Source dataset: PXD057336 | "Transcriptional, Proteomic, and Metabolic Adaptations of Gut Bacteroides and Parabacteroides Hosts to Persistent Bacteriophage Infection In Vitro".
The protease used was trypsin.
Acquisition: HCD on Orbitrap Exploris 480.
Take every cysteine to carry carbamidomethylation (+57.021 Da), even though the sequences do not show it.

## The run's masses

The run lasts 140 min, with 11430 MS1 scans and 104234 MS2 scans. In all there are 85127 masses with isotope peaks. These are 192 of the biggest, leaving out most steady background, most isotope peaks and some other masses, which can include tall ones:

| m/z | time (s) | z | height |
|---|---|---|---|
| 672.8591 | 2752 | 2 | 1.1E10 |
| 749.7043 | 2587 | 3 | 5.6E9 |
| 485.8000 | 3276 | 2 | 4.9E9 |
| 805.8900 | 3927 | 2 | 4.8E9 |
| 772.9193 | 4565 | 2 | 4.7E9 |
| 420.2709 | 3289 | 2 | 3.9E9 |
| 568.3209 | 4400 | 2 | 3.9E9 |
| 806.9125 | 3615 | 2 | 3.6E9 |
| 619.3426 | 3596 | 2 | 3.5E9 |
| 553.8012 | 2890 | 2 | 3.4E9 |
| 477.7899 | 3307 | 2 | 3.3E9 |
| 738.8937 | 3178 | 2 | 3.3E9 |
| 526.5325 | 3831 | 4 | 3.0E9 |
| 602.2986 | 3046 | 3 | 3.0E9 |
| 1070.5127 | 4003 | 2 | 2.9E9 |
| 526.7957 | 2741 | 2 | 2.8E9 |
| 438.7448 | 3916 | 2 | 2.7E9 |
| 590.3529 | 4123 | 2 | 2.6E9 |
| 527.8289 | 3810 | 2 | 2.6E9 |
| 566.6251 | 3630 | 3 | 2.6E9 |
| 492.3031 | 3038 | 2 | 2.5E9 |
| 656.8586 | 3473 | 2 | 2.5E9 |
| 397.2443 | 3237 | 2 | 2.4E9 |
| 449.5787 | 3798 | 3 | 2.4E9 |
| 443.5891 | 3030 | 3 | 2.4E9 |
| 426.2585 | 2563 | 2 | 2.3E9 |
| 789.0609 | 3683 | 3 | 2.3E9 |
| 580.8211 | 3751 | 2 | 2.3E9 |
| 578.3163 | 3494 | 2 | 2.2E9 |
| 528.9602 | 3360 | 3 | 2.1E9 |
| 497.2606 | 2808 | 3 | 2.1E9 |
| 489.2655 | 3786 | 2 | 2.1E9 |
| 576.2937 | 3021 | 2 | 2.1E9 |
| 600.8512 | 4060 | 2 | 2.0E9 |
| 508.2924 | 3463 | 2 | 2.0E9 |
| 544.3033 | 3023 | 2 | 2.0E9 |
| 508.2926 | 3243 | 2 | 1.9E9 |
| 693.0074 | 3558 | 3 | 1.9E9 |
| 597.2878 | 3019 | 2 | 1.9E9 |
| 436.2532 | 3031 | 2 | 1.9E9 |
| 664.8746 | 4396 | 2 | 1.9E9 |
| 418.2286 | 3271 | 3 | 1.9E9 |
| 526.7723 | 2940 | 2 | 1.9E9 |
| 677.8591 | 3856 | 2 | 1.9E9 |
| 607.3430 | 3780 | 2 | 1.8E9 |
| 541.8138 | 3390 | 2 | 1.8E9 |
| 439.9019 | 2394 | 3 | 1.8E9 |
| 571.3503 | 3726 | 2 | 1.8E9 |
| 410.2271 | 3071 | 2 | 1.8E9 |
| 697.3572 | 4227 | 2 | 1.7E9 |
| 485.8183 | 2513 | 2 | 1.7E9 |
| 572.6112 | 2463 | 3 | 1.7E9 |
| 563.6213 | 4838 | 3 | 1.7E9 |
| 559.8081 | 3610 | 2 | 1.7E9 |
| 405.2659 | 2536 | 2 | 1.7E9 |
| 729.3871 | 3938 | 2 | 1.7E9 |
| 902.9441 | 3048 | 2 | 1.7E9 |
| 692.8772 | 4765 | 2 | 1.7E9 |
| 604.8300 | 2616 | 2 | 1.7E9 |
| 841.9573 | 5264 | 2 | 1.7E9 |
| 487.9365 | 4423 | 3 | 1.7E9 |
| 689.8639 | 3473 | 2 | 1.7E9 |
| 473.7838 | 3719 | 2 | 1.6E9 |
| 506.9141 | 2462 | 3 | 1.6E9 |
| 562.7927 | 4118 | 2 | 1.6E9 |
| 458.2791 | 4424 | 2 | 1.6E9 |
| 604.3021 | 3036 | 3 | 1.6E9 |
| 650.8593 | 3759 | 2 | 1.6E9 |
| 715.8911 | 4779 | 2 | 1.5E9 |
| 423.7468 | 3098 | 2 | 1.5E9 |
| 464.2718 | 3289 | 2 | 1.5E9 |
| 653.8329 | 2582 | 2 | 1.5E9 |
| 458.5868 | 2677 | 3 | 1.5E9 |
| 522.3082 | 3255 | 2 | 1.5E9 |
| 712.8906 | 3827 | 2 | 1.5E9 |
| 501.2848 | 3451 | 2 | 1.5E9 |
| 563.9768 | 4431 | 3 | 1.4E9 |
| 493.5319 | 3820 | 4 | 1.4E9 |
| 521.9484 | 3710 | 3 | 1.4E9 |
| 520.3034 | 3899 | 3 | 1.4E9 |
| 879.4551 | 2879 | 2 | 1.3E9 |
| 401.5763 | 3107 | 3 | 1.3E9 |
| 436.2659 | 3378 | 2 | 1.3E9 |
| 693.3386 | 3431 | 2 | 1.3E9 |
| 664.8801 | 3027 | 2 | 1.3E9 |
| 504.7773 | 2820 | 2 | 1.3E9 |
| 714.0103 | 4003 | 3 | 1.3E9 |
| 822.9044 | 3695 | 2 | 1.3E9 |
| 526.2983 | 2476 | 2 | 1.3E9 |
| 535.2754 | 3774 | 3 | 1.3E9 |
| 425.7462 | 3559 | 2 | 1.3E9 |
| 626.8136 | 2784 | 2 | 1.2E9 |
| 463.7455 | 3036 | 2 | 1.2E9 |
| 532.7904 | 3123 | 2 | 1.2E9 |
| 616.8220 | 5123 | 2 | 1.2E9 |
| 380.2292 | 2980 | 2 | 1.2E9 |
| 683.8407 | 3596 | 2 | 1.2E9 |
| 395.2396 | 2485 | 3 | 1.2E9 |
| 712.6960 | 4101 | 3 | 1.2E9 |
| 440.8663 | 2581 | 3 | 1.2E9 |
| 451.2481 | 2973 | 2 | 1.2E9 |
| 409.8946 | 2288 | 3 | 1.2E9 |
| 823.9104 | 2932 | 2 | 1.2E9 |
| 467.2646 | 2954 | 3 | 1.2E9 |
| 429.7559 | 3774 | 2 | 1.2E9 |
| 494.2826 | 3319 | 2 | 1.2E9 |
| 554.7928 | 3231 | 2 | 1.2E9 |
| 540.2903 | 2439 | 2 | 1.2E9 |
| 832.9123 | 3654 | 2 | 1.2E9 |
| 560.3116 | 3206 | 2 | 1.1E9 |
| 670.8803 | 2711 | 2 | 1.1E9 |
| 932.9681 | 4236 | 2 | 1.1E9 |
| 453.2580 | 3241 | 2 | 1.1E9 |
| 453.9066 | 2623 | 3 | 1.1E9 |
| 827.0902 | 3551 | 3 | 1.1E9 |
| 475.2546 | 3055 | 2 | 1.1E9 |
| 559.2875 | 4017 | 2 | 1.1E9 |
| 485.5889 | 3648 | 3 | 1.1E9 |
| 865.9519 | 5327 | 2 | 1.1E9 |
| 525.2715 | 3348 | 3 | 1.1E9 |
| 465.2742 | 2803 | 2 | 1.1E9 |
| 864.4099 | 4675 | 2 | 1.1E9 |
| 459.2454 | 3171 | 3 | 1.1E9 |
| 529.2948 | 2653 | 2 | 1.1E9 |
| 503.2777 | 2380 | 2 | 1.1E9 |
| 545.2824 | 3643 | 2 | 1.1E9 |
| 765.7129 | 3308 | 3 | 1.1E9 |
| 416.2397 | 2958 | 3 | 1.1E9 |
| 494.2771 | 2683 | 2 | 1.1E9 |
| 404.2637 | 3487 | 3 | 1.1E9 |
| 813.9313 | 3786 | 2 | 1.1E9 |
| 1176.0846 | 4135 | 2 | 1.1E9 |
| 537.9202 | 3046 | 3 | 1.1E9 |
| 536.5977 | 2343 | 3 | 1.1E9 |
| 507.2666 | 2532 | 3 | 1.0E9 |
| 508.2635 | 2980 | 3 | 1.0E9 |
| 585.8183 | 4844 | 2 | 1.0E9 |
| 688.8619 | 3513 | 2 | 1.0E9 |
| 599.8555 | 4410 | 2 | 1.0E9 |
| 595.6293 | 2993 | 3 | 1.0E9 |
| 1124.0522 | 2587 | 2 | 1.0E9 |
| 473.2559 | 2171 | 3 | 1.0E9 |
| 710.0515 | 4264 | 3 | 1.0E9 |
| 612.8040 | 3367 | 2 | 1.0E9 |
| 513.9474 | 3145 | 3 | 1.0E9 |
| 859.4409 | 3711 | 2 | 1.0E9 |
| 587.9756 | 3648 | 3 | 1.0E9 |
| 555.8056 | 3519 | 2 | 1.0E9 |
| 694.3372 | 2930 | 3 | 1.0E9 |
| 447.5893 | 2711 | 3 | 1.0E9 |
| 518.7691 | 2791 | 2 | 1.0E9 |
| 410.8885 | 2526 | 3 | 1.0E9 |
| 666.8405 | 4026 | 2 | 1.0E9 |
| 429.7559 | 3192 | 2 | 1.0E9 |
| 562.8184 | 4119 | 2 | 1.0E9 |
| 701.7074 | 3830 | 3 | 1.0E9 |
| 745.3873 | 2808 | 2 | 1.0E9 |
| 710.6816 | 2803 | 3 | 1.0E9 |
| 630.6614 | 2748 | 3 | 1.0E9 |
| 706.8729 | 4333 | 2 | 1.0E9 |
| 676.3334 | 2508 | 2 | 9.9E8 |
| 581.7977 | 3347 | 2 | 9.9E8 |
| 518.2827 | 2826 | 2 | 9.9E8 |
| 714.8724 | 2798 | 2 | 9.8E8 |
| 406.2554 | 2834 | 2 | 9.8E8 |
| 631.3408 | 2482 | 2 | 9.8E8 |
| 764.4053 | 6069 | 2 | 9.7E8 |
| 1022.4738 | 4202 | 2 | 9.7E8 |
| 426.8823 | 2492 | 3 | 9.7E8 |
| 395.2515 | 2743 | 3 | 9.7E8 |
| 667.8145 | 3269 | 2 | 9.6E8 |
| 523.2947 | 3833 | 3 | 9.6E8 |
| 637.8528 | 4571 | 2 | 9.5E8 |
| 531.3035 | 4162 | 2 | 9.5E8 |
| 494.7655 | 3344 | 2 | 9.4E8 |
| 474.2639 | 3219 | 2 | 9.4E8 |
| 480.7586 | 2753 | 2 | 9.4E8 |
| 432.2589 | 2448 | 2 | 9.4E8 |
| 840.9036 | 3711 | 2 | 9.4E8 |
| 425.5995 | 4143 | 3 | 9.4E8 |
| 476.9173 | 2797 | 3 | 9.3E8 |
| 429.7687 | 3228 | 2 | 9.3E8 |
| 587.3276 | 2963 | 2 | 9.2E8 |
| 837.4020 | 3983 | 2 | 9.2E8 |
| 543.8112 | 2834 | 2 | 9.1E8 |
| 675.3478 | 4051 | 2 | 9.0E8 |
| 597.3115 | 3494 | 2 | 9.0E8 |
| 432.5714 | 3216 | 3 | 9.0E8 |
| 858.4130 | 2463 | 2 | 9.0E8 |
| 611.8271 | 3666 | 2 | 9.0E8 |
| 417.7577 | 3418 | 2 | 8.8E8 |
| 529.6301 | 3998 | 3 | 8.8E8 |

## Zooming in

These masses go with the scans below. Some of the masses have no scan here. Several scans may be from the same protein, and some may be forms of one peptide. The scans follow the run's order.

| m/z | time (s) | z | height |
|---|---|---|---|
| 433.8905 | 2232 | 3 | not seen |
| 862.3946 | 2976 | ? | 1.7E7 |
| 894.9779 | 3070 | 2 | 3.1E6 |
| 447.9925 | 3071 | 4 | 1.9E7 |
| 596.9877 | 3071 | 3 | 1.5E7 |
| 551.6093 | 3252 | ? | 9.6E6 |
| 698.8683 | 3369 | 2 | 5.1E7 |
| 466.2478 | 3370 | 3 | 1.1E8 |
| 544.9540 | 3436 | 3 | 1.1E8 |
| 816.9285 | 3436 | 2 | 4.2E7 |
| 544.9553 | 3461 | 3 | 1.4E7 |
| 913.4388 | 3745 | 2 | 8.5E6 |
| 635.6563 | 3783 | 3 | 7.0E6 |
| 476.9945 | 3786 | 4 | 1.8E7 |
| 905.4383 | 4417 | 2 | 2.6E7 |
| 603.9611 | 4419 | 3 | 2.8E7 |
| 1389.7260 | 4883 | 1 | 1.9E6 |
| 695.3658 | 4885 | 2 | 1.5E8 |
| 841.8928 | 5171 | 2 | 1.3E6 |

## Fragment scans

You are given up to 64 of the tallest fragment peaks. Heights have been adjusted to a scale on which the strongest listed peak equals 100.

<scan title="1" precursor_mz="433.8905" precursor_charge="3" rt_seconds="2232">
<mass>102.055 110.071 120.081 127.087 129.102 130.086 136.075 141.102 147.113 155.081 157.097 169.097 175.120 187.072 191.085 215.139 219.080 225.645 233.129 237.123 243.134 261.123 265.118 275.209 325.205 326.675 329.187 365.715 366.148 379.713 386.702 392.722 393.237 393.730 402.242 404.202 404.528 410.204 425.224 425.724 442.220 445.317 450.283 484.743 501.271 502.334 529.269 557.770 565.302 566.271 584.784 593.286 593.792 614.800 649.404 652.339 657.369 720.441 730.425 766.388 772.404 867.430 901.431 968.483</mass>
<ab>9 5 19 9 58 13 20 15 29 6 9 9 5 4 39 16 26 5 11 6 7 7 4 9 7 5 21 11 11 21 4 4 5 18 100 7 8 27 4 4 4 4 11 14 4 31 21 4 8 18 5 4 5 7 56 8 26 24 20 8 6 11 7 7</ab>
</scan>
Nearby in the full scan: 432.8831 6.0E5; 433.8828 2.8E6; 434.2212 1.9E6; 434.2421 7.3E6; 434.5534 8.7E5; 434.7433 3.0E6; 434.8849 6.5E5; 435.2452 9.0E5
Top candidate: LEGVEDPEQKR
Assignment confidence: probable
Lower-ranked matches: none
Peak annotations:
- 102.055: E immonium
- 175.120: y(1)
- 215.139: a(2)
- 243.134: b(2)
- 329.187: y(5) 2+
- 386.702: y(6) 2+
- 442.220: y(7)-H2O 2+
- 529.269: y(9) 2+
- 584.784: y(10)-H2O 2+
- 593.792: y(10) 2+
- 657.369: y(5)
- 772.404: y(6)
- 901.431: y(7)
Looks chimeric with: APYTTNSDFRK, 3+, precursor 433.88. Ions: y(1) 147.113, b(2) 169.097, y(3) 450.283, y(5) 652.339, y(6) 766.388, y(7) 867.430, y(8) 968.483

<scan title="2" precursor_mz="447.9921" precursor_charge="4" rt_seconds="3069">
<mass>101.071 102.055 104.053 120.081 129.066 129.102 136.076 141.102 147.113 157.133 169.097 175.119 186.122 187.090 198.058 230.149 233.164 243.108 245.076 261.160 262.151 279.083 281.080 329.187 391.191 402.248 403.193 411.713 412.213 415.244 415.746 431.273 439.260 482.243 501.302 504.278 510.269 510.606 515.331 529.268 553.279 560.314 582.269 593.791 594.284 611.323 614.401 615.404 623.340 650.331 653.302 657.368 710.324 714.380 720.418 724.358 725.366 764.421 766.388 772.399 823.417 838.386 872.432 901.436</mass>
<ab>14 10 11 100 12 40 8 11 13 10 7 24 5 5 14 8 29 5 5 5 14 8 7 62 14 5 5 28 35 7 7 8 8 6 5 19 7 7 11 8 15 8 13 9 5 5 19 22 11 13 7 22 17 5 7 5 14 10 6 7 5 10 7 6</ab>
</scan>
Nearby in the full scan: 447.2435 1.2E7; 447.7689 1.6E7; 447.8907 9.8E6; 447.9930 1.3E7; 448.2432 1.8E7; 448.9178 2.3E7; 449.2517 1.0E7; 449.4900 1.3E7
Relative to scan 1, this peptide measures about 489.29 Da heavier. The peaks in common include that scan's y(1), y(5), y(5) 2+, y(6), y(7), y(9) 2+ and y(10) 2+.
Top candidate: FLTKLEGVEDPEQKR
Assignment confidence: confident
Lower-ranked matches: none
Peak annotations:
- 101.071: Q immonium
- 102.055: E immonium
- 120.081: F immonium
- 175.119: y(1)
- 233.164: a(2)
- 261.160: b(2)
- 329.187: y(5) 2+
- 431.273: y(3)
- 510.269: y(13) 3+
- 510.606: y(13) 3+ 13C
- 529.268: y(9) 2+
- 560.314: y(4)
- 593.791: y(10) 2+
- 650.331: y(11) 2+
- 657.368: y(5)
- 714.380: y(12) 2+
- 772.399: y(6)
- 901.436: y(7)
Looks chimeric with: YRFDAGQLESR, 3+, precursor 447.89. Ions: y(2) 262.151, y(3) 391.191, y(4) 504.278, b(4) 582.269, b(5) 653.302, b(6) 710.324, b(7) 838.386

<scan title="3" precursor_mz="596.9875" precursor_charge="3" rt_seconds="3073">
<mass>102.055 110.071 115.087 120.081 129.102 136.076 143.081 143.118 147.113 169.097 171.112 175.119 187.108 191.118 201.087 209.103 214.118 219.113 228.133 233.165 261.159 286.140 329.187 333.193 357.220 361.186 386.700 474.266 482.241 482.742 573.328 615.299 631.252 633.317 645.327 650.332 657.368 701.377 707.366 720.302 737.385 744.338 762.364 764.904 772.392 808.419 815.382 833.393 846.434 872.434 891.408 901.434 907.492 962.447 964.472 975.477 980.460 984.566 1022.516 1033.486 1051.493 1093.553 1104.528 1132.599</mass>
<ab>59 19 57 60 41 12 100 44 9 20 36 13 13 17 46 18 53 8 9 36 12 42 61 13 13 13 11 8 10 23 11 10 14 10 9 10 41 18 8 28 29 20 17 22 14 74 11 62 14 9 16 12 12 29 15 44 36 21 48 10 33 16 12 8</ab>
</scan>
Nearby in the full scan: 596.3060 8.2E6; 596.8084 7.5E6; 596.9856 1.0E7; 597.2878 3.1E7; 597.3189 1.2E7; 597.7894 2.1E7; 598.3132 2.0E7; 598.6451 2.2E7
Same neutral mass as scan 2, at another charge and at about the same time. The peaks in common include that scan's b(2), y(1), y(5), y(5) 2+, y(6), y(7) and y(11) 2+.
Top candidate: FLTKLEGVEDPEQKR
Assignment confidence: probable
Lower-ranked matches: none
Peak annotations:
- 102.055: E immonium
- 120.081: F immonium
- 175.119: y(1)
- 233.165: a(2)
- 261.159: b(2)
- 329.187: y(5) 2+
- 386.700: y(6) 2+
- 650.332: y(11) 2+
- 657.368: y(5)
- 764.904: y(13) 2+
- 772.392: y(6)
- 901.434: y(7)
- 1132.599: b(10)
Looks chimeric with: AAAFIKEDEEA, 2+, precursor 597.29. Ions: b(2) 143.081, b(3) 214.118, b(4) 361.186, y(6) 720.302, y(7) 833.393, b(8) 846.434, b(9) 975.477, y(8) 980.460, y(9) 1051.493

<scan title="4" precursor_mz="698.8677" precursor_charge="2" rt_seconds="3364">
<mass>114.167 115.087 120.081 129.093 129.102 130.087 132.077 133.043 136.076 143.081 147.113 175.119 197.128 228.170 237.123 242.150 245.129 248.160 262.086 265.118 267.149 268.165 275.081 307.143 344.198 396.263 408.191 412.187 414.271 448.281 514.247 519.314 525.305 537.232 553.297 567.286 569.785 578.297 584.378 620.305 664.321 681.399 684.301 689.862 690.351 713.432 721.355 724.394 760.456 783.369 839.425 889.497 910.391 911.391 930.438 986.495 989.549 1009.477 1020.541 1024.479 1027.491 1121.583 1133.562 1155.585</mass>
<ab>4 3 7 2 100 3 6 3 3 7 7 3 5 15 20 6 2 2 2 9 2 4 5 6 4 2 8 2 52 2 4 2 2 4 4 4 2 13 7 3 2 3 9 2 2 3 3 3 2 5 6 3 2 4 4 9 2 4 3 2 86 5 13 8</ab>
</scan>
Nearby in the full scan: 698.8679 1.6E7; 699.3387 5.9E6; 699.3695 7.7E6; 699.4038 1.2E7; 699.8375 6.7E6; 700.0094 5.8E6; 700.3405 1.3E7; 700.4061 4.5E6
Top candidate: AAVKPFVFETCK
Assignment confidence: confident
Lower-ranked matches: none
Peak annotations:
- 115.087: a(2)
- 120.081: F immonium
- 129.102: y(1)-H2O
- 130.087: y(1)-NH3
- 133.043: C(cam) immonium
- 143.081: b(2)
- 147.113: y(1)
- 242.150: b(3)
- 307.143: y(2)
- 344.198: int PFV
- 396.263: int AVKP
- 408.191: y(3)
- 514.247: y(8) 2+
- 537.232: y(4)
- 569.785: y(9)-NH3 2+
- 578.297: y(9) 2+
- 620.305: int PFVFE
- 684.301: y(5)
- 689.862: precursor-H2O 2+
- 690.351: precursor-NH3 2+
- 713.432: b(7)
- 721.355: int PFVFET
- 783.369: y(6)
- 930.438: y(7)
- 989.549: b(9)
- 1009.477: y(8)-H2O
- 1027.491: y(8)
- 1155.585: y(9)
Looks chimeric with: NCTMEQLATVTK, 2+, precursor 698.33. Ions: y(2) 248.160, b(2) 275.081, y(5) 519.314, y(7) 760.456, y(8) 889.497, y(9) 1020.541, y(10) 1121.583

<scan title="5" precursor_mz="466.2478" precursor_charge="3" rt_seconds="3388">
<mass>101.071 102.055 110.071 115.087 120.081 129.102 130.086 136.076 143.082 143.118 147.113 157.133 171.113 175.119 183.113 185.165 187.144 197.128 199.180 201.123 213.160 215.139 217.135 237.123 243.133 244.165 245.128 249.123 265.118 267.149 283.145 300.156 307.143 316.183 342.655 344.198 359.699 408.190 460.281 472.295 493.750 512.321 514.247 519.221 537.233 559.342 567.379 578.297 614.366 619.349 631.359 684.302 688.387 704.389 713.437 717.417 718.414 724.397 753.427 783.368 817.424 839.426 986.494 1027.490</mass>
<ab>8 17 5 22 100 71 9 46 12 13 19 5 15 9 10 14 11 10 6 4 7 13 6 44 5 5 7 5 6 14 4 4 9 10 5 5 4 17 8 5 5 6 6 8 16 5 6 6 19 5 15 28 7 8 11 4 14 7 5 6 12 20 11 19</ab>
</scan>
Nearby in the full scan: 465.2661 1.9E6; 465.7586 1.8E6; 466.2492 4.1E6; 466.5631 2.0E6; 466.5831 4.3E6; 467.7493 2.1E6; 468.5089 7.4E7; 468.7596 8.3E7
Same neutral mass as scan 4, at another charge and at about the same time. Recurring here: scan 4's y(2), y(3), y(4), y(5), y(6), y(8), y(8) 2+ and y(9) 2+.
Top candidate: AAVKPFVFETCK
Assignment confidence: confident
Lower-ranked matches: none
Peak annotations:
- 102.055: E immonium
- 115.087: a(2)
- 120.081: F immonium
- 129.102: y(1)-H2O
- 130.086: y(1)-NH3
- 143.082: b(2)
- 147.113: y(1)
- 307.143: y(2)
- 342.655: y(5) 2+
- 344.198: int PFV
- 408.190: y(3)
- 472.295: int VKPF
- 514.247: y(8) 2+
- 519.221: y(4)-H2O
- 537.233: y(4)
- 578.297: y(9) 2+
- 614.366: b(6)
- 684.302: y(5)
- 713.437: b(7)
- 783.368: y(6)
- 1027.490: y(8)

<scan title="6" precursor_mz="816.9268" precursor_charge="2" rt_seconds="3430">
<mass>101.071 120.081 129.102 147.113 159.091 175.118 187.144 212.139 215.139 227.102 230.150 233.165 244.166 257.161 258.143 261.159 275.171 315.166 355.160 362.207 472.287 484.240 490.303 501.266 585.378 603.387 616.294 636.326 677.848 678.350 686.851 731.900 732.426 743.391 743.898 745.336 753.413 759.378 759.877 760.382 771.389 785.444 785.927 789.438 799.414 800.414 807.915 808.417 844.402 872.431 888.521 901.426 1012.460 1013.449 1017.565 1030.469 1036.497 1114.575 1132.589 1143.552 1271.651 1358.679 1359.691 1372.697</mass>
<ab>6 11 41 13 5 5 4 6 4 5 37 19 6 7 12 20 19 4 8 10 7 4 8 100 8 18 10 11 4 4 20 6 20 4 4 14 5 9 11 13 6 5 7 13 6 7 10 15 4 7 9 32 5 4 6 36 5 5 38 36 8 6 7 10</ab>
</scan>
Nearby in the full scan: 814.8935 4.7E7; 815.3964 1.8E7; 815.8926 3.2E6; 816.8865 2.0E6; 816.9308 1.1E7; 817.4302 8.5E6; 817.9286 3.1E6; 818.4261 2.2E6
Against scan 2, the neutral mass is about 156.10 Da lighter. Shared peaks include scan 2's b(2). Moved by the same mass, divided by the ion's charge: scan 2's y(3) to 275.171 (y(2) here), y(5) to 501.266 (y(4) here), y(6) to 616.294 (y(5) here), y(7) to 745.336 (y(6) here), y(12) 2+ to 636.326 (y(11) 2+ here).
Top candidate: FLTKLEGVEDPEQK
Assignment confidence: confident
Lower-ranked matches: none
Peak annotations:
- 101.071: Q immonium
- 120.081: F immonium
- 129.102: y(1)-H2O
- 147.113: y(1)
- 187.144: int LT-CO
- 212.139: int TK-H2O
- 215.139: int LT
- 227.102: int PE
- 230.150: int TK
- 233.165: a(2)
- 257.161: y(2)-H2O
- 258.143: y(2)-NH3
- 261.159: b(2)
- 275.171: y(2)
- 355.160: int PEQ
- 362.207: b(3)
- 472.287: b(4)-H2O
- 484.240: y(4)-NH3
- 490.303: b(4)
- 501.266: y(4)
- 585.378: b(5)-H2O
- 603.387: b(5)
- 616.294: y(5)
- 636.326: y(11) 2+
- 677.848: y(12)-H2O 2+
- 678.350: y(12)-H2O 2+ 13C
- 686.851: y(12) 2+
- 732.426: b(6)
- 743.391: y(13) 2+
- 743.898: y(13) 2+ 13C
- 745.336: y(6)
- 807.915: precursor-H2O 2+
- 808.417: precursor-NH3 2+
- 844.402: y(7)
- 888.521: b(8)
- 901.426: y(8)
- 1012.460: y(9)-H2O
- 1013.449: y(9)-NH3
- 1017.565: b(9)
- 1030.469: y(9)
- 1114.575: b(10)-H2O
- 1132.589: b(10)
- 1143.552: y(10)
- 1271.651: y(11)
- 1358.679: b(12)
- 1359.691: b(12) 13C
- 1372.697: y(12)

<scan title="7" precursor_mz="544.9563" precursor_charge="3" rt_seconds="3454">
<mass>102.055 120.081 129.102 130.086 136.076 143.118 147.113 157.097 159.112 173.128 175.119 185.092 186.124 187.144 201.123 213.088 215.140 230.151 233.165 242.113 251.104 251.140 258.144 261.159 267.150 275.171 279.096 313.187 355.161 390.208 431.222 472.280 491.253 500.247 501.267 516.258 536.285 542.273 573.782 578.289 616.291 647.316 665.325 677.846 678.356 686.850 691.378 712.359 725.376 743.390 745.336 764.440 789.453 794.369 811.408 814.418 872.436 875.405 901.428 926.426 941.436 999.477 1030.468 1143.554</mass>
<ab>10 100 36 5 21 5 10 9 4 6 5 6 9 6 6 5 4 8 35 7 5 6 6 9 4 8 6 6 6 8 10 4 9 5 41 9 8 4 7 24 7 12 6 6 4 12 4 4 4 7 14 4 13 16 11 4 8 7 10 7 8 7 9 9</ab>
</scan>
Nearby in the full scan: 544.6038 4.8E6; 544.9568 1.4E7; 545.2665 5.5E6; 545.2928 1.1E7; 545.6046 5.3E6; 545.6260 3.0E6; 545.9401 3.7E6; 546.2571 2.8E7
Same neutral mass as scan 6, in a different charge state and at about the same time. Recurring here: that scan's y(4), y(5), y(6), y(8), y(9), y(10), y(12) 2+ and y(13) 2+.
Top candidate: FLTKLEGVEDPEQK
Assignment confidence: confident
Lower-ranked matches: none
Peak annotations:
- 102.055: E immonium
- 120.081: F immonium
- 129.102: y(1)-H2O
- 130.086: y(1)-NH3
- 147.113: y(1)
- 157.097: int GV
- 185.092: int DP-CO
- 187.144: int LT-CO
- 213.088: int DP
- 215.140: int LT
- 230.151: int TK
- 233.165: a(2)
- 251.140: y(4) 2+
- 258.144: y(2)-NH3
- 261.159: b(2)
- 275.171: y(2)
- 355.161: int PEQ
- 472.280: int TKLE
- 501.267: y(4)
- 616.291: y(5)
- 677.846: y(12)-H2O 2+
- 686.850: y(12) 2+
- 743.390: y(13) 2+
- 745.336: y(6)
- 789.453: b(7)
- 901.428: y(8)
- 1030.468: y(9)
- 1143.554: y(10)

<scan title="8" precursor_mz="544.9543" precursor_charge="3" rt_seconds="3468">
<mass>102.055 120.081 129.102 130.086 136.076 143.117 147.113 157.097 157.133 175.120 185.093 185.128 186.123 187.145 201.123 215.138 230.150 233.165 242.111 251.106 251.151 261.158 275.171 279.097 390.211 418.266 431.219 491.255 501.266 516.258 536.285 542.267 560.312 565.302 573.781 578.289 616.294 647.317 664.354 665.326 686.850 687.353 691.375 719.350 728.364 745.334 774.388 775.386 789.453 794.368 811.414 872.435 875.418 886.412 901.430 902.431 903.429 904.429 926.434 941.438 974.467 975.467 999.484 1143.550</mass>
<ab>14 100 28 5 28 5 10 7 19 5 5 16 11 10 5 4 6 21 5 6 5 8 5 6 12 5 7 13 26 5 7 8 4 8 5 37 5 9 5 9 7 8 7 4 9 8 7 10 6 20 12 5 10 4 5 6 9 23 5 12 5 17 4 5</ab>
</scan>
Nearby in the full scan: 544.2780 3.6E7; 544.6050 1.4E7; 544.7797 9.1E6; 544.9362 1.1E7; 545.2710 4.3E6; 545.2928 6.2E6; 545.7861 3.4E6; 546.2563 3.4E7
The same neutral mass as scan 6, in a different charge state. The peaks in common include that scan's y(1), y(2), y(4), y(5), y(6), y(8), y(10) and y(12) 2+.
Top candidate: FLTKLEGVEDPEQK
Assignment confidence: confident
Lower-ranked matches: none
Peak annotations:
- 102.055: E immonium
- 120.081: F immonium
- 129.102: y(1)-H2O
- 130.086: y(1)-NH3
- 147.113: y(1)
- 233.165: a(2)
- 261.158: b(2)
- 275.171: y(2)
- 501.266: y(4)
- 616.294: y(5)
- 686.850: y(12) 2+
- 687.353: y(12) 2+ 13C
- 745.334: y(6)
- 789.453: b(7)
- 901.430: y(8)
- 902.431: y(8) 13C
- 1143.550: y(10)

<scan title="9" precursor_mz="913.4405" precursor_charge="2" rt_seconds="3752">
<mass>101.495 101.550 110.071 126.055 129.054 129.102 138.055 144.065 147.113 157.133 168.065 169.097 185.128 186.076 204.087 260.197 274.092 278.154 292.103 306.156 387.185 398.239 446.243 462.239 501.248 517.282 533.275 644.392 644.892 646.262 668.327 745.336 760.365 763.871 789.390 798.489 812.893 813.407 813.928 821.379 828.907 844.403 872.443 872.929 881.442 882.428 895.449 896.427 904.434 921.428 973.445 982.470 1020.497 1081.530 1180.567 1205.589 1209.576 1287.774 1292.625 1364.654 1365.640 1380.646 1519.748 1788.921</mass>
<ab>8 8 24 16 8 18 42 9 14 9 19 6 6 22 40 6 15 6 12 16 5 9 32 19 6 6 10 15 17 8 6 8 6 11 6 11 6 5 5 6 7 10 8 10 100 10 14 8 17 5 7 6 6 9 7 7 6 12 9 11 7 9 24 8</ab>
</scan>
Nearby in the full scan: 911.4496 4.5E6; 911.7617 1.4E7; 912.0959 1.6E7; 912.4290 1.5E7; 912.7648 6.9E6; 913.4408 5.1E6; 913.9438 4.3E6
Top candidate: KGESEDVVEM[Oxidation]FGNQLK
Assignment confidence: probable
Lower-ranked matches: none
Peak annotations:
- 129.102: y(1)-H2O
- 147.113: y(1)
- 169.097: b(2)-NH3
- 260.197: y(2)
- 646.262: b(6)
- 745.336: b(7)
- 844.403: b(8)
- 904.434: precursor-H2O 2+
- 973.445: b(9)
- 982.470: y(8)
- 1081.530: y(9)
Looks chimeric with: ALDSFSGKDQM[Oxidation]IAPAMK, 2+, precursor 913.44. Ions: b(2) 185.128, y(2) 278.154, b(4) 387.185, y(4) 446.243, y(5) 517.282, b(9) 921.428, y(12) 1292.625, b(13) 1380.646

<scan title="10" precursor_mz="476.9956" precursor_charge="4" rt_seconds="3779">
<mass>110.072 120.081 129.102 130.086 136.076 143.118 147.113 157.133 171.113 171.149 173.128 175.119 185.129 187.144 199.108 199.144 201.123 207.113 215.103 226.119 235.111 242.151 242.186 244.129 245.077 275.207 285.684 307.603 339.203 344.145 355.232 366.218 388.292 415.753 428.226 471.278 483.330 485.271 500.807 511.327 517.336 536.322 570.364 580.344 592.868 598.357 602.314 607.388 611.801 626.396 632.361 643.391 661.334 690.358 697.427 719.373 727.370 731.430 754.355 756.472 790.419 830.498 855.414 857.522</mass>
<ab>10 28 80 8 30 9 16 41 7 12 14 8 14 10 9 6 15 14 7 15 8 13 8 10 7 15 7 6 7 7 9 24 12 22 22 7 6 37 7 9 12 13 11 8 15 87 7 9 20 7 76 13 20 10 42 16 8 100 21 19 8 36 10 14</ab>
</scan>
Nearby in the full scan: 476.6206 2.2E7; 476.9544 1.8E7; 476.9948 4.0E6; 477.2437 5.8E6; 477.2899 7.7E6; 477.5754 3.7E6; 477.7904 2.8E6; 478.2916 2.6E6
Top candidate: AIGDNLVCVHVNHGLMR
Assignment confidence: probable
Lower-ranked matches: none
Peak annotations:
- 110.072: H immonium
- 157.133: a(2)
- 175.119: y(1)
- 185.129: b(2)
- 242.151: b(3)
- 611.801: y(10) 2+
- 661.334: y(11) 2+
- 727.370: y(6)
Looks chimeric with: DKLAGIVVDELKK, 3+, precursor 476.62. Ions: y(1) 147.113, b(2) 244.129, y(2) 275.207, y(3) 388.292, b(5) 485.271, y(4) 517.336, b(6) 598.357, y(5) 632.361, b(7) 697.427, y(6) 731.430, y(7) 830.498

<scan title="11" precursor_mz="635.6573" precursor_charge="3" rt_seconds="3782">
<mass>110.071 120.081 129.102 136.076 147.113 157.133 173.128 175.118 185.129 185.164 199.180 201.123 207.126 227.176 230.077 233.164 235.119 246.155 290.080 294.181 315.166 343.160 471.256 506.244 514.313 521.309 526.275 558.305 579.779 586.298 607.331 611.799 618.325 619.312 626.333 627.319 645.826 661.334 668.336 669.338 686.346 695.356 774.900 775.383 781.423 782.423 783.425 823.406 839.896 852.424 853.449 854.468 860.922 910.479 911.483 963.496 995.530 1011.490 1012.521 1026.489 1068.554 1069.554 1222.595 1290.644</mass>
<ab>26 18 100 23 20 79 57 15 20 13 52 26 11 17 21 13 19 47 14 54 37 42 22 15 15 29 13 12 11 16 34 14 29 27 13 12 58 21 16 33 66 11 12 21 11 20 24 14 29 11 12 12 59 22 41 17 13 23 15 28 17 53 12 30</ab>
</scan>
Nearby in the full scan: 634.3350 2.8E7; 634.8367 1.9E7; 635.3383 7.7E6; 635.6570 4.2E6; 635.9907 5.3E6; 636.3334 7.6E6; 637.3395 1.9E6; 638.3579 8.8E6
The same neutral mass as scan 10, at another charge and at about the same time. Recurring here: that scan's b(2), y(1), y(10) 2+ and y(11) 2+.
Top candidate: AIGDNLVCVHVNHGLMR
Assignment confidence: probable
Lower-ranked matches: none
Peak annotations:
- 110.071: H immonium
- 157.133: a(2)
- 175.118: y(1)
- 185.129: b(2)
- 611.799: y(10) 2+
- 661.334: y(11) 2+
- 774.900: y(13) 2+
- 823.406: y(14)-H2O 2+
- 860.922: y(15) 2+
- 963.496: y(8)
- 1222.595: y(10)

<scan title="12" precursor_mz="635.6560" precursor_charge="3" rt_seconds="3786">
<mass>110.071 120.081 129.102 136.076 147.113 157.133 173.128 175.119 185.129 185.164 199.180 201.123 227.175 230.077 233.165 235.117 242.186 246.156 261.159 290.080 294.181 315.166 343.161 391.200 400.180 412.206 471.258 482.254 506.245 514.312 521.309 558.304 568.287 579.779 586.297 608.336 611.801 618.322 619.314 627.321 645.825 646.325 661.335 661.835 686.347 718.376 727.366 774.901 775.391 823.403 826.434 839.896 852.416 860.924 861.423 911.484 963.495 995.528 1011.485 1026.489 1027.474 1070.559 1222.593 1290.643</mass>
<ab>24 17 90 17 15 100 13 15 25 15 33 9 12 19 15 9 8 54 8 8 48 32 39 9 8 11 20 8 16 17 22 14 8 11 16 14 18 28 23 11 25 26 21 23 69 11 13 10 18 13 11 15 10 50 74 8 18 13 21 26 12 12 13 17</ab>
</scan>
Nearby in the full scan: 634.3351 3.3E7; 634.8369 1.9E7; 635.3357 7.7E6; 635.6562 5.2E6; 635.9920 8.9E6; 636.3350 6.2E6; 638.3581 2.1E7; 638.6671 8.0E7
Same precursor as scan 11 and at about the same time. The peaks in common include that scan's b(2), y(1), y(8), y(10), y(10) 2+, y(11) 2+, y(13) 2+ and y(15) 2+.
Top candidate: AIGDNLVCVHVNHGLMR
Assignment confidence: confident
Lower-ranked matches: none
Peak annotations:
- 110.071: H immonium
- 157.133: a(2)
- 175.119: y(1)
- 185.129: b(2)
- 343.161: int DNL
- 400.180: int IGDN
- 482.254: y(8) 2+
- 611.801: y(10) 2+
- 661.335: y(11) 2+
- 661.835: y(11) 2+ 13C
- 727.366: y(6)
- 774.901: y(13) 2+
- 823.403: y(14)-H2O 2+
- 826.434: y(7)
- 852.416: y(15)-NH3 2+
- 860.924: y(15) 2+
- 861.423: y(15) 2+ 13C
- 963.495: y(8)
- 1222.593: y(10)

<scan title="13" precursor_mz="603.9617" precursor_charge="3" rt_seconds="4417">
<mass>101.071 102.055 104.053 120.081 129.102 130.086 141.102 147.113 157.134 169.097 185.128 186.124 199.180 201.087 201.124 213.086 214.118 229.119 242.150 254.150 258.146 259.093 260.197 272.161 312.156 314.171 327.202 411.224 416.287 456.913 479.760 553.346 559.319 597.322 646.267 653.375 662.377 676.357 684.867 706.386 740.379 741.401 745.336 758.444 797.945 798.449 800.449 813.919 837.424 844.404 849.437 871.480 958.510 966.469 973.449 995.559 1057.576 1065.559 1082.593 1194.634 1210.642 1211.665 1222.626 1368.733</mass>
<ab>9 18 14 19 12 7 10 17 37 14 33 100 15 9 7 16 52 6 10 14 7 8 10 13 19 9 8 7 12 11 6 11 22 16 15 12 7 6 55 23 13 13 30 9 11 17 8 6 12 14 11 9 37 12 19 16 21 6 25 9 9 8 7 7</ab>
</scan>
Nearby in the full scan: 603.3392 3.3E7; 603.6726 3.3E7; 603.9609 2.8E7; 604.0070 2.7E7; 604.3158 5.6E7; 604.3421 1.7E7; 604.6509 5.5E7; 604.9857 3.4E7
Relative to scan 9, the neutral mass is about 16.00 Da lighter. The peaks in common include that scan's b(6), b(7), b(8), b(9), y(1) and y(2). Shifted by that mass: scan 9's y(8) to 966.469.
Top candidate: KGESEDVVEMFGNQLK
Assignment confidence: confident
Lower-ranked matches: none
Peak annotations:
- 101.071: Q immonium
- 102.055: E immonium
- 104.053: M immonium
- 120.081: F immonium
- 129.102: y(1)-H2O
- 130.086: y(1)-NH3
- 147.113: y(1)
- 169.097: b(2)-NH3
- 186.124: b(2)
- 260.197: y(2)
- 559.319: y(5)
- 646.267: b(6)
- 706.386: y(6)
- 745.336: b(7)
- 837.424: y(7)
- 844.404: b(8)
- 966.469: y(8)
- 973.449: b(9)
Looks chimeric with: LAEEPDVVSAFHQLQK, 3+, precursor 604.32. Ions: b(2) 185.128, b(3) 314.171, y(5) 653.375, y(7) 871.480, y(8) 958.510, y(9) 1057.576, y(12) 1368.733

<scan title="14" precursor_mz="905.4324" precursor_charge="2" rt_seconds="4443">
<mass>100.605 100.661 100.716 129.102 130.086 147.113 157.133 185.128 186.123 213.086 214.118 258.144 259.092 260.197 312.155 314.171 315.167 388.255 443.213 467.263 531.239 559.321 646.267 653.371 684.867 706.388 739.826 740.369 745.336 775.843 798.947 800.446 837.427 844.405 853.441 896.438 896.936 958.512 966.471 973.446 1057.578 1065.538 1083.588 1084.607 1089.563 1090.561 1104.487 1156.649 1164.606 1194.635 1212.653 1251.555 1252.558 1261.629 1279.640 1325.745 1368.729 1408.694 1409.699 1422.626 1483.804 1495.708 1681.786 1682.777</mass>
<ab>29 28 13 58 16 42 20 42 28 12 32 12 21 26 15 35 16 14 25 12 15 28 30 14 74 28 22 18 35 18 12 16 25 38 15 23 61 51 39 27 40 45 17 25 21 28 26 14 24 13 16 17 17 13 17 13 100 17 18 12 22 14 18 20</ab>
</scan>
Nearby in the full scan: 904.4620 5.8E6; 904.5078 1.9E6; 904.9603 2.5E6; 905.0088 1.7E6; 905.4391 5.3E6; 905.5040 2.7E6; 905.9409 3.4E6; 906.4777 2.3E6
Same neutral mass as scan 13, in a different charge state and at about the same time. Recurring here: that scan's b(8), b(9), y(1), y(2), y(5), y(6), y(7) and y(8).
Top candidate: KGESEDVVEMFGNQLK
Assignment confidence: probable
Lower-ranked matches: none
Peak annotations:
- 129.102: y(1)-H2O
- 130.086: y(1)-NH3
- 147.113: y(1)
- 186.123: b(2)
- 260.197: y(2)
- 314.171: int DVV
- 315.167: b(3)
- 388.255: y(3)
- 443.213: int EDVV
- 531.239: b(5)
- 559.321: y(5)
- 646.267: b(6)
- 706.388: y(6)
- 745.336: b(7)
- 775.843: b(14) 2+
- 837.427: y(7)
- 844.405: b(8)
- 896.438: precursor-H2O 2+
- 966.471: y(8)
- 973.446: b(9)
- 1065.538: y(9)
- 1104.487: b(10)
- 1164.606: y(10)
- 1251.555: b(11)
- 1252.558: b(11) 13C
- 1261.629: y(11)-H2O
- 1279.640: y(11)
- 1422.626: b(13)
- 1495.708: y(13)
- 1681.786: y(15)
- 1682.777: y(15) 13C

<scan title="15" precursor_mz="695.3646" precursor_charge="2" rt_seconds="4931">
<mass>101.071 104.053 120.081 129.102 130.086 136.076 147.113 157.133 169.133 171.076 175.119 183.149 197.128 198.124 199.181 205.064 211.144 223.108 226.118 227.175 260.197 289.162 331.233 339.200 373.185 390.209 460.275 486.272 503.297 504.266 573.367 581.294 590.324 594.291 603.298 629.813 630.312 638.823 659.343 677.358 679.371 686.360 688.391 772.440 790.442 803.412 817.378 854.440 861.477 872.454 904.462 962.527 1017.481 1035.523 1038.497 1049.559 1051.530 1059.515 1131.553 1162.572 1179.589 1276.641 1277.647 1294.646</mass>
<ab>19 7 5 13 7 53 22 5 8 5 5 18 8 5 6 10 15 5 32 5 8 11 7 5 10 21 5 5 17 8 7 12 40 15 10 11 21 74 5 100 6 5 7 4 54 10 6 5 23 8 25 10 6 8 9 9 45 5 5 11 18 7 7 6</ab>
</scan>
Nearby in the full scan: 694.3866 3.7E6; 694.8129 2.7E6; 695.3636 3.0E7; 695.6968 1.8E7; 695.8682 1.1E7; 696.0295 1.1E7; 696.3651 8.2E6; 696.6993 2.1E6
Top candidate: LPQFTDDIEAIK
Assignment confidence: confident
Lower-ranked matches: none
Peak annotations:
- 101.071: Q immonium
- 120.081: F immonium
- 129.102: y(1)-H2O
- 130.086: y(1)-NH3
- 147.113: y(1)
- 183.149: a(2)
- 211.144: b(2)
- 260.197: y(2)
- 331.233: y(3)
- 339.200: b(3)
- 373.185: int PQF
- 460.275: y(4)
- 486.272: b(4)
- 573.367: y(5)
- 581.294: y(10)-H2O 2+
- 629.813: y(11)-H2O 2+
- 630.312: y(11)-NH3 2+
- 638.823: y(11) 2+
- 686.360: precursor-H2O 2+
- 688.391: y(6)
- 803.412: y(7)
- 817.378: b(7)
- 904.462: y(8)
- 1051.530: y(9)
- 1162.572: y(10)-NH3
- 1179.589: y(10)
- 1276.641: y(11)
- 1277.647: y(11) 13C

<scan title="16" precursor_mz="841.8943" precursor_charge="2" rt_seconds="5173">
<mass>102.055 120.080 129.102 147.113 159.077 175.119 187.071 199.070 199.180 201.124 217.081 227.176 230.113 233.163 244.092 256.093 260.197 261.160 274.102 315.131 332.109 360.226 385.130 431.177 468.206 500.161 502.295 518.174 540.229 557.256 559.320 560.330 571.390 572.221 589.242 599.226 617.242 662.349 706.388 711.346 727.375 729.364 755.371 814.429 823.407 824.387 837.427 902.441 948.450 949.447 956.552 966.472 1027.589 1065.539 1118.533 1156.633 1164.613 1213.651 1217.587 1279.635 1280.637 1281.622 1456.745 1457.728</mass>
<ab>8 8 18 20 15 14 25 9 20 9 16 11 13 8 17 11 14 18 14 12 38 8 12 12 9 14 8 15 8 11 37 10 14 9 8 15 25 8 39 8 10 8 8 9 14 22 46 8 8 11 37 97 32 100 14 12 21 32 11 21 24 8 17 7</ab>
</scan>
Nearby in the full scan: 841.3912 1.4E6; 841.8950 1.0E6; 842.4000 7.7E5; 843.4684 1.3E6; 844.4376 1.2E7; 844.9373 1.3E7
Top candidate: GESEDVVEMFGNQLK via the M+1 peak
Assignment confidence: confident
Lower-ranked matches: none
Peak annotations:
- 102.055: E immonium
- 120.080: F immonium
- 129.102: y(1)-H2O
- 147.113: y(1)
- 159.077: a(2)
- 187.071: b(2)
- 199.070: int ES-H2O
- 217.081: int ES
- 256.093: b(3)-H2O
- 260.197: y(2)
- 274.102: b(3)
- 332.109: int SED
- 431.177: int SEDV
- 500.161: b(5)-H2O
- 502.295: y(4)
- 518.174: b(5)
- 559.320: y(5)
- 589.242: a(6)
- 599.226: b(6)-H2O
- 617.242: b(6)
- 706.388: y(6)
- 837.427: y(7)
- 949.447: y(8)-NH3
- 966.472: y(8)
- 1065.539: y(9)
- 1164.613: y(10)
- 1279.635: y(11)
- 1280.637: y(11) 13C

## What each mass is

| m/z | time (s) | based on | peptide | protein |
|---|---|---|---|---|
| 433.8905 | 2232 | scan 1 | LEGVEDPEQKR | GMP synthase (glutamine-hydrolyzing) (A0A414KX79) |
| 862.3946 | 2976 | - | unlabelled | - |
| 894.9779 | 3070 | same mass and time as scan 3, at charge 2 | FLTKLEGVEDPEQKR | GMP synthase (glutamine-hydrolyzing) (A0A414KX79) |
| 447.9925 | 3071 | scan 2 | FLTKLEGVEDPEQKR | GMP synthase (glutamine-hydrolyzing) (A0A414KX79) |
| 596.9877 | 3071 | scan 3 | FLTKLEGVEDPEQKR | GMP synthase (glutamine-hydrolyzing) (A0A414KX79) |
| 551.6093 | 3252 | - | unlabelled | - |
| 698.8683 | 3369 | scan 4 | AAVKPFVFETCK | GMP synthase (glutamine-hydrolyzing) (A0A414KX79) |
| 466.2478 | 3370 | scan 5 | AAVKPFVFETCK | GMP synthase (glutamine-hydrolyzing) (A0A414KX79) |
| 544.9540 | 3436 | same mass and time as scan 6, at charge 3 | FLTKLEGVEDPEQK | GMP synthase (glutamine-hydrolyzing) (A0A414KX79) |
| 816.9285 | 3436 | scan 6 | FLTKLEGVEDPEQK | GMP synthase (glutamine-hydrolyzing) (A0A414KX79) |
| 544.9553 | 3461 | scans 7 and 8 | FLTKLEGVEDPEQK | GMP synthase (glutamine-hydrolyzing) (A0A414KX79) |
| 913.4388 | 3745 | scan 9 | KGESEDVVEM[Oxidation]FGNQLK | GMP synthase (glutamine-hydrolyzing) (A0A414KX79) |
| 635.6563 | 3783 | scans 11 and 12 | AIGDNLVCVHVNHGLMR | GMP synthase (glutamine-hydrolyzing) (A0A414KX79) |
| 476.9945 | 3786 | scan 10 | AIGDNLVCVHVNHGLMR | GMP synthase (glutamine-hydrolyzing) (A0A414KX79) |
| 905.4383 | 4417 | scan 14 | KGESEDVVEMFGNQLK | GMP synthase (glutamine-hydrolyzing) (A0A414KX79) |
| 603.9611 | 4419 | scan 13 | KGESEDVVEMFGNQLK | GMP synthase (glutamine-hydrolyzing) (A0A414KX79) |
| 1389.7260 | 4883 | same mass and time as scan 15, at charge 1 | LPQFTDDIEAIK | GMP synthase (glutamine-hydrolyzing) (A0A414KX79) |
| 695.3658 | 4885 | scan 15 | LPQFTDDIEAIK | GMP synthase (glutamine-hydrolyzing) (A0A414KX79) |
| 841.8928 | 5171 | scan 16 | GESEDVVEMFGNQLK via the M+1 peak | GMP synthase (glutamine-hydrolyzing) (A0A414KX79) |

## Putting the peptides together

- Scans 1, 2, 3, 4, 5, 6, 7, 8, 9, 10, 11, 12, 13, 14, 15 and 16: 8 peptides of GMP synthase (glutamine-hydrolyzing) (DW712_23955, A0A414KX79, Bacteroides intestinalis). These scans cover residues 93-116, 163-195 and 207-221 of its 435 residues.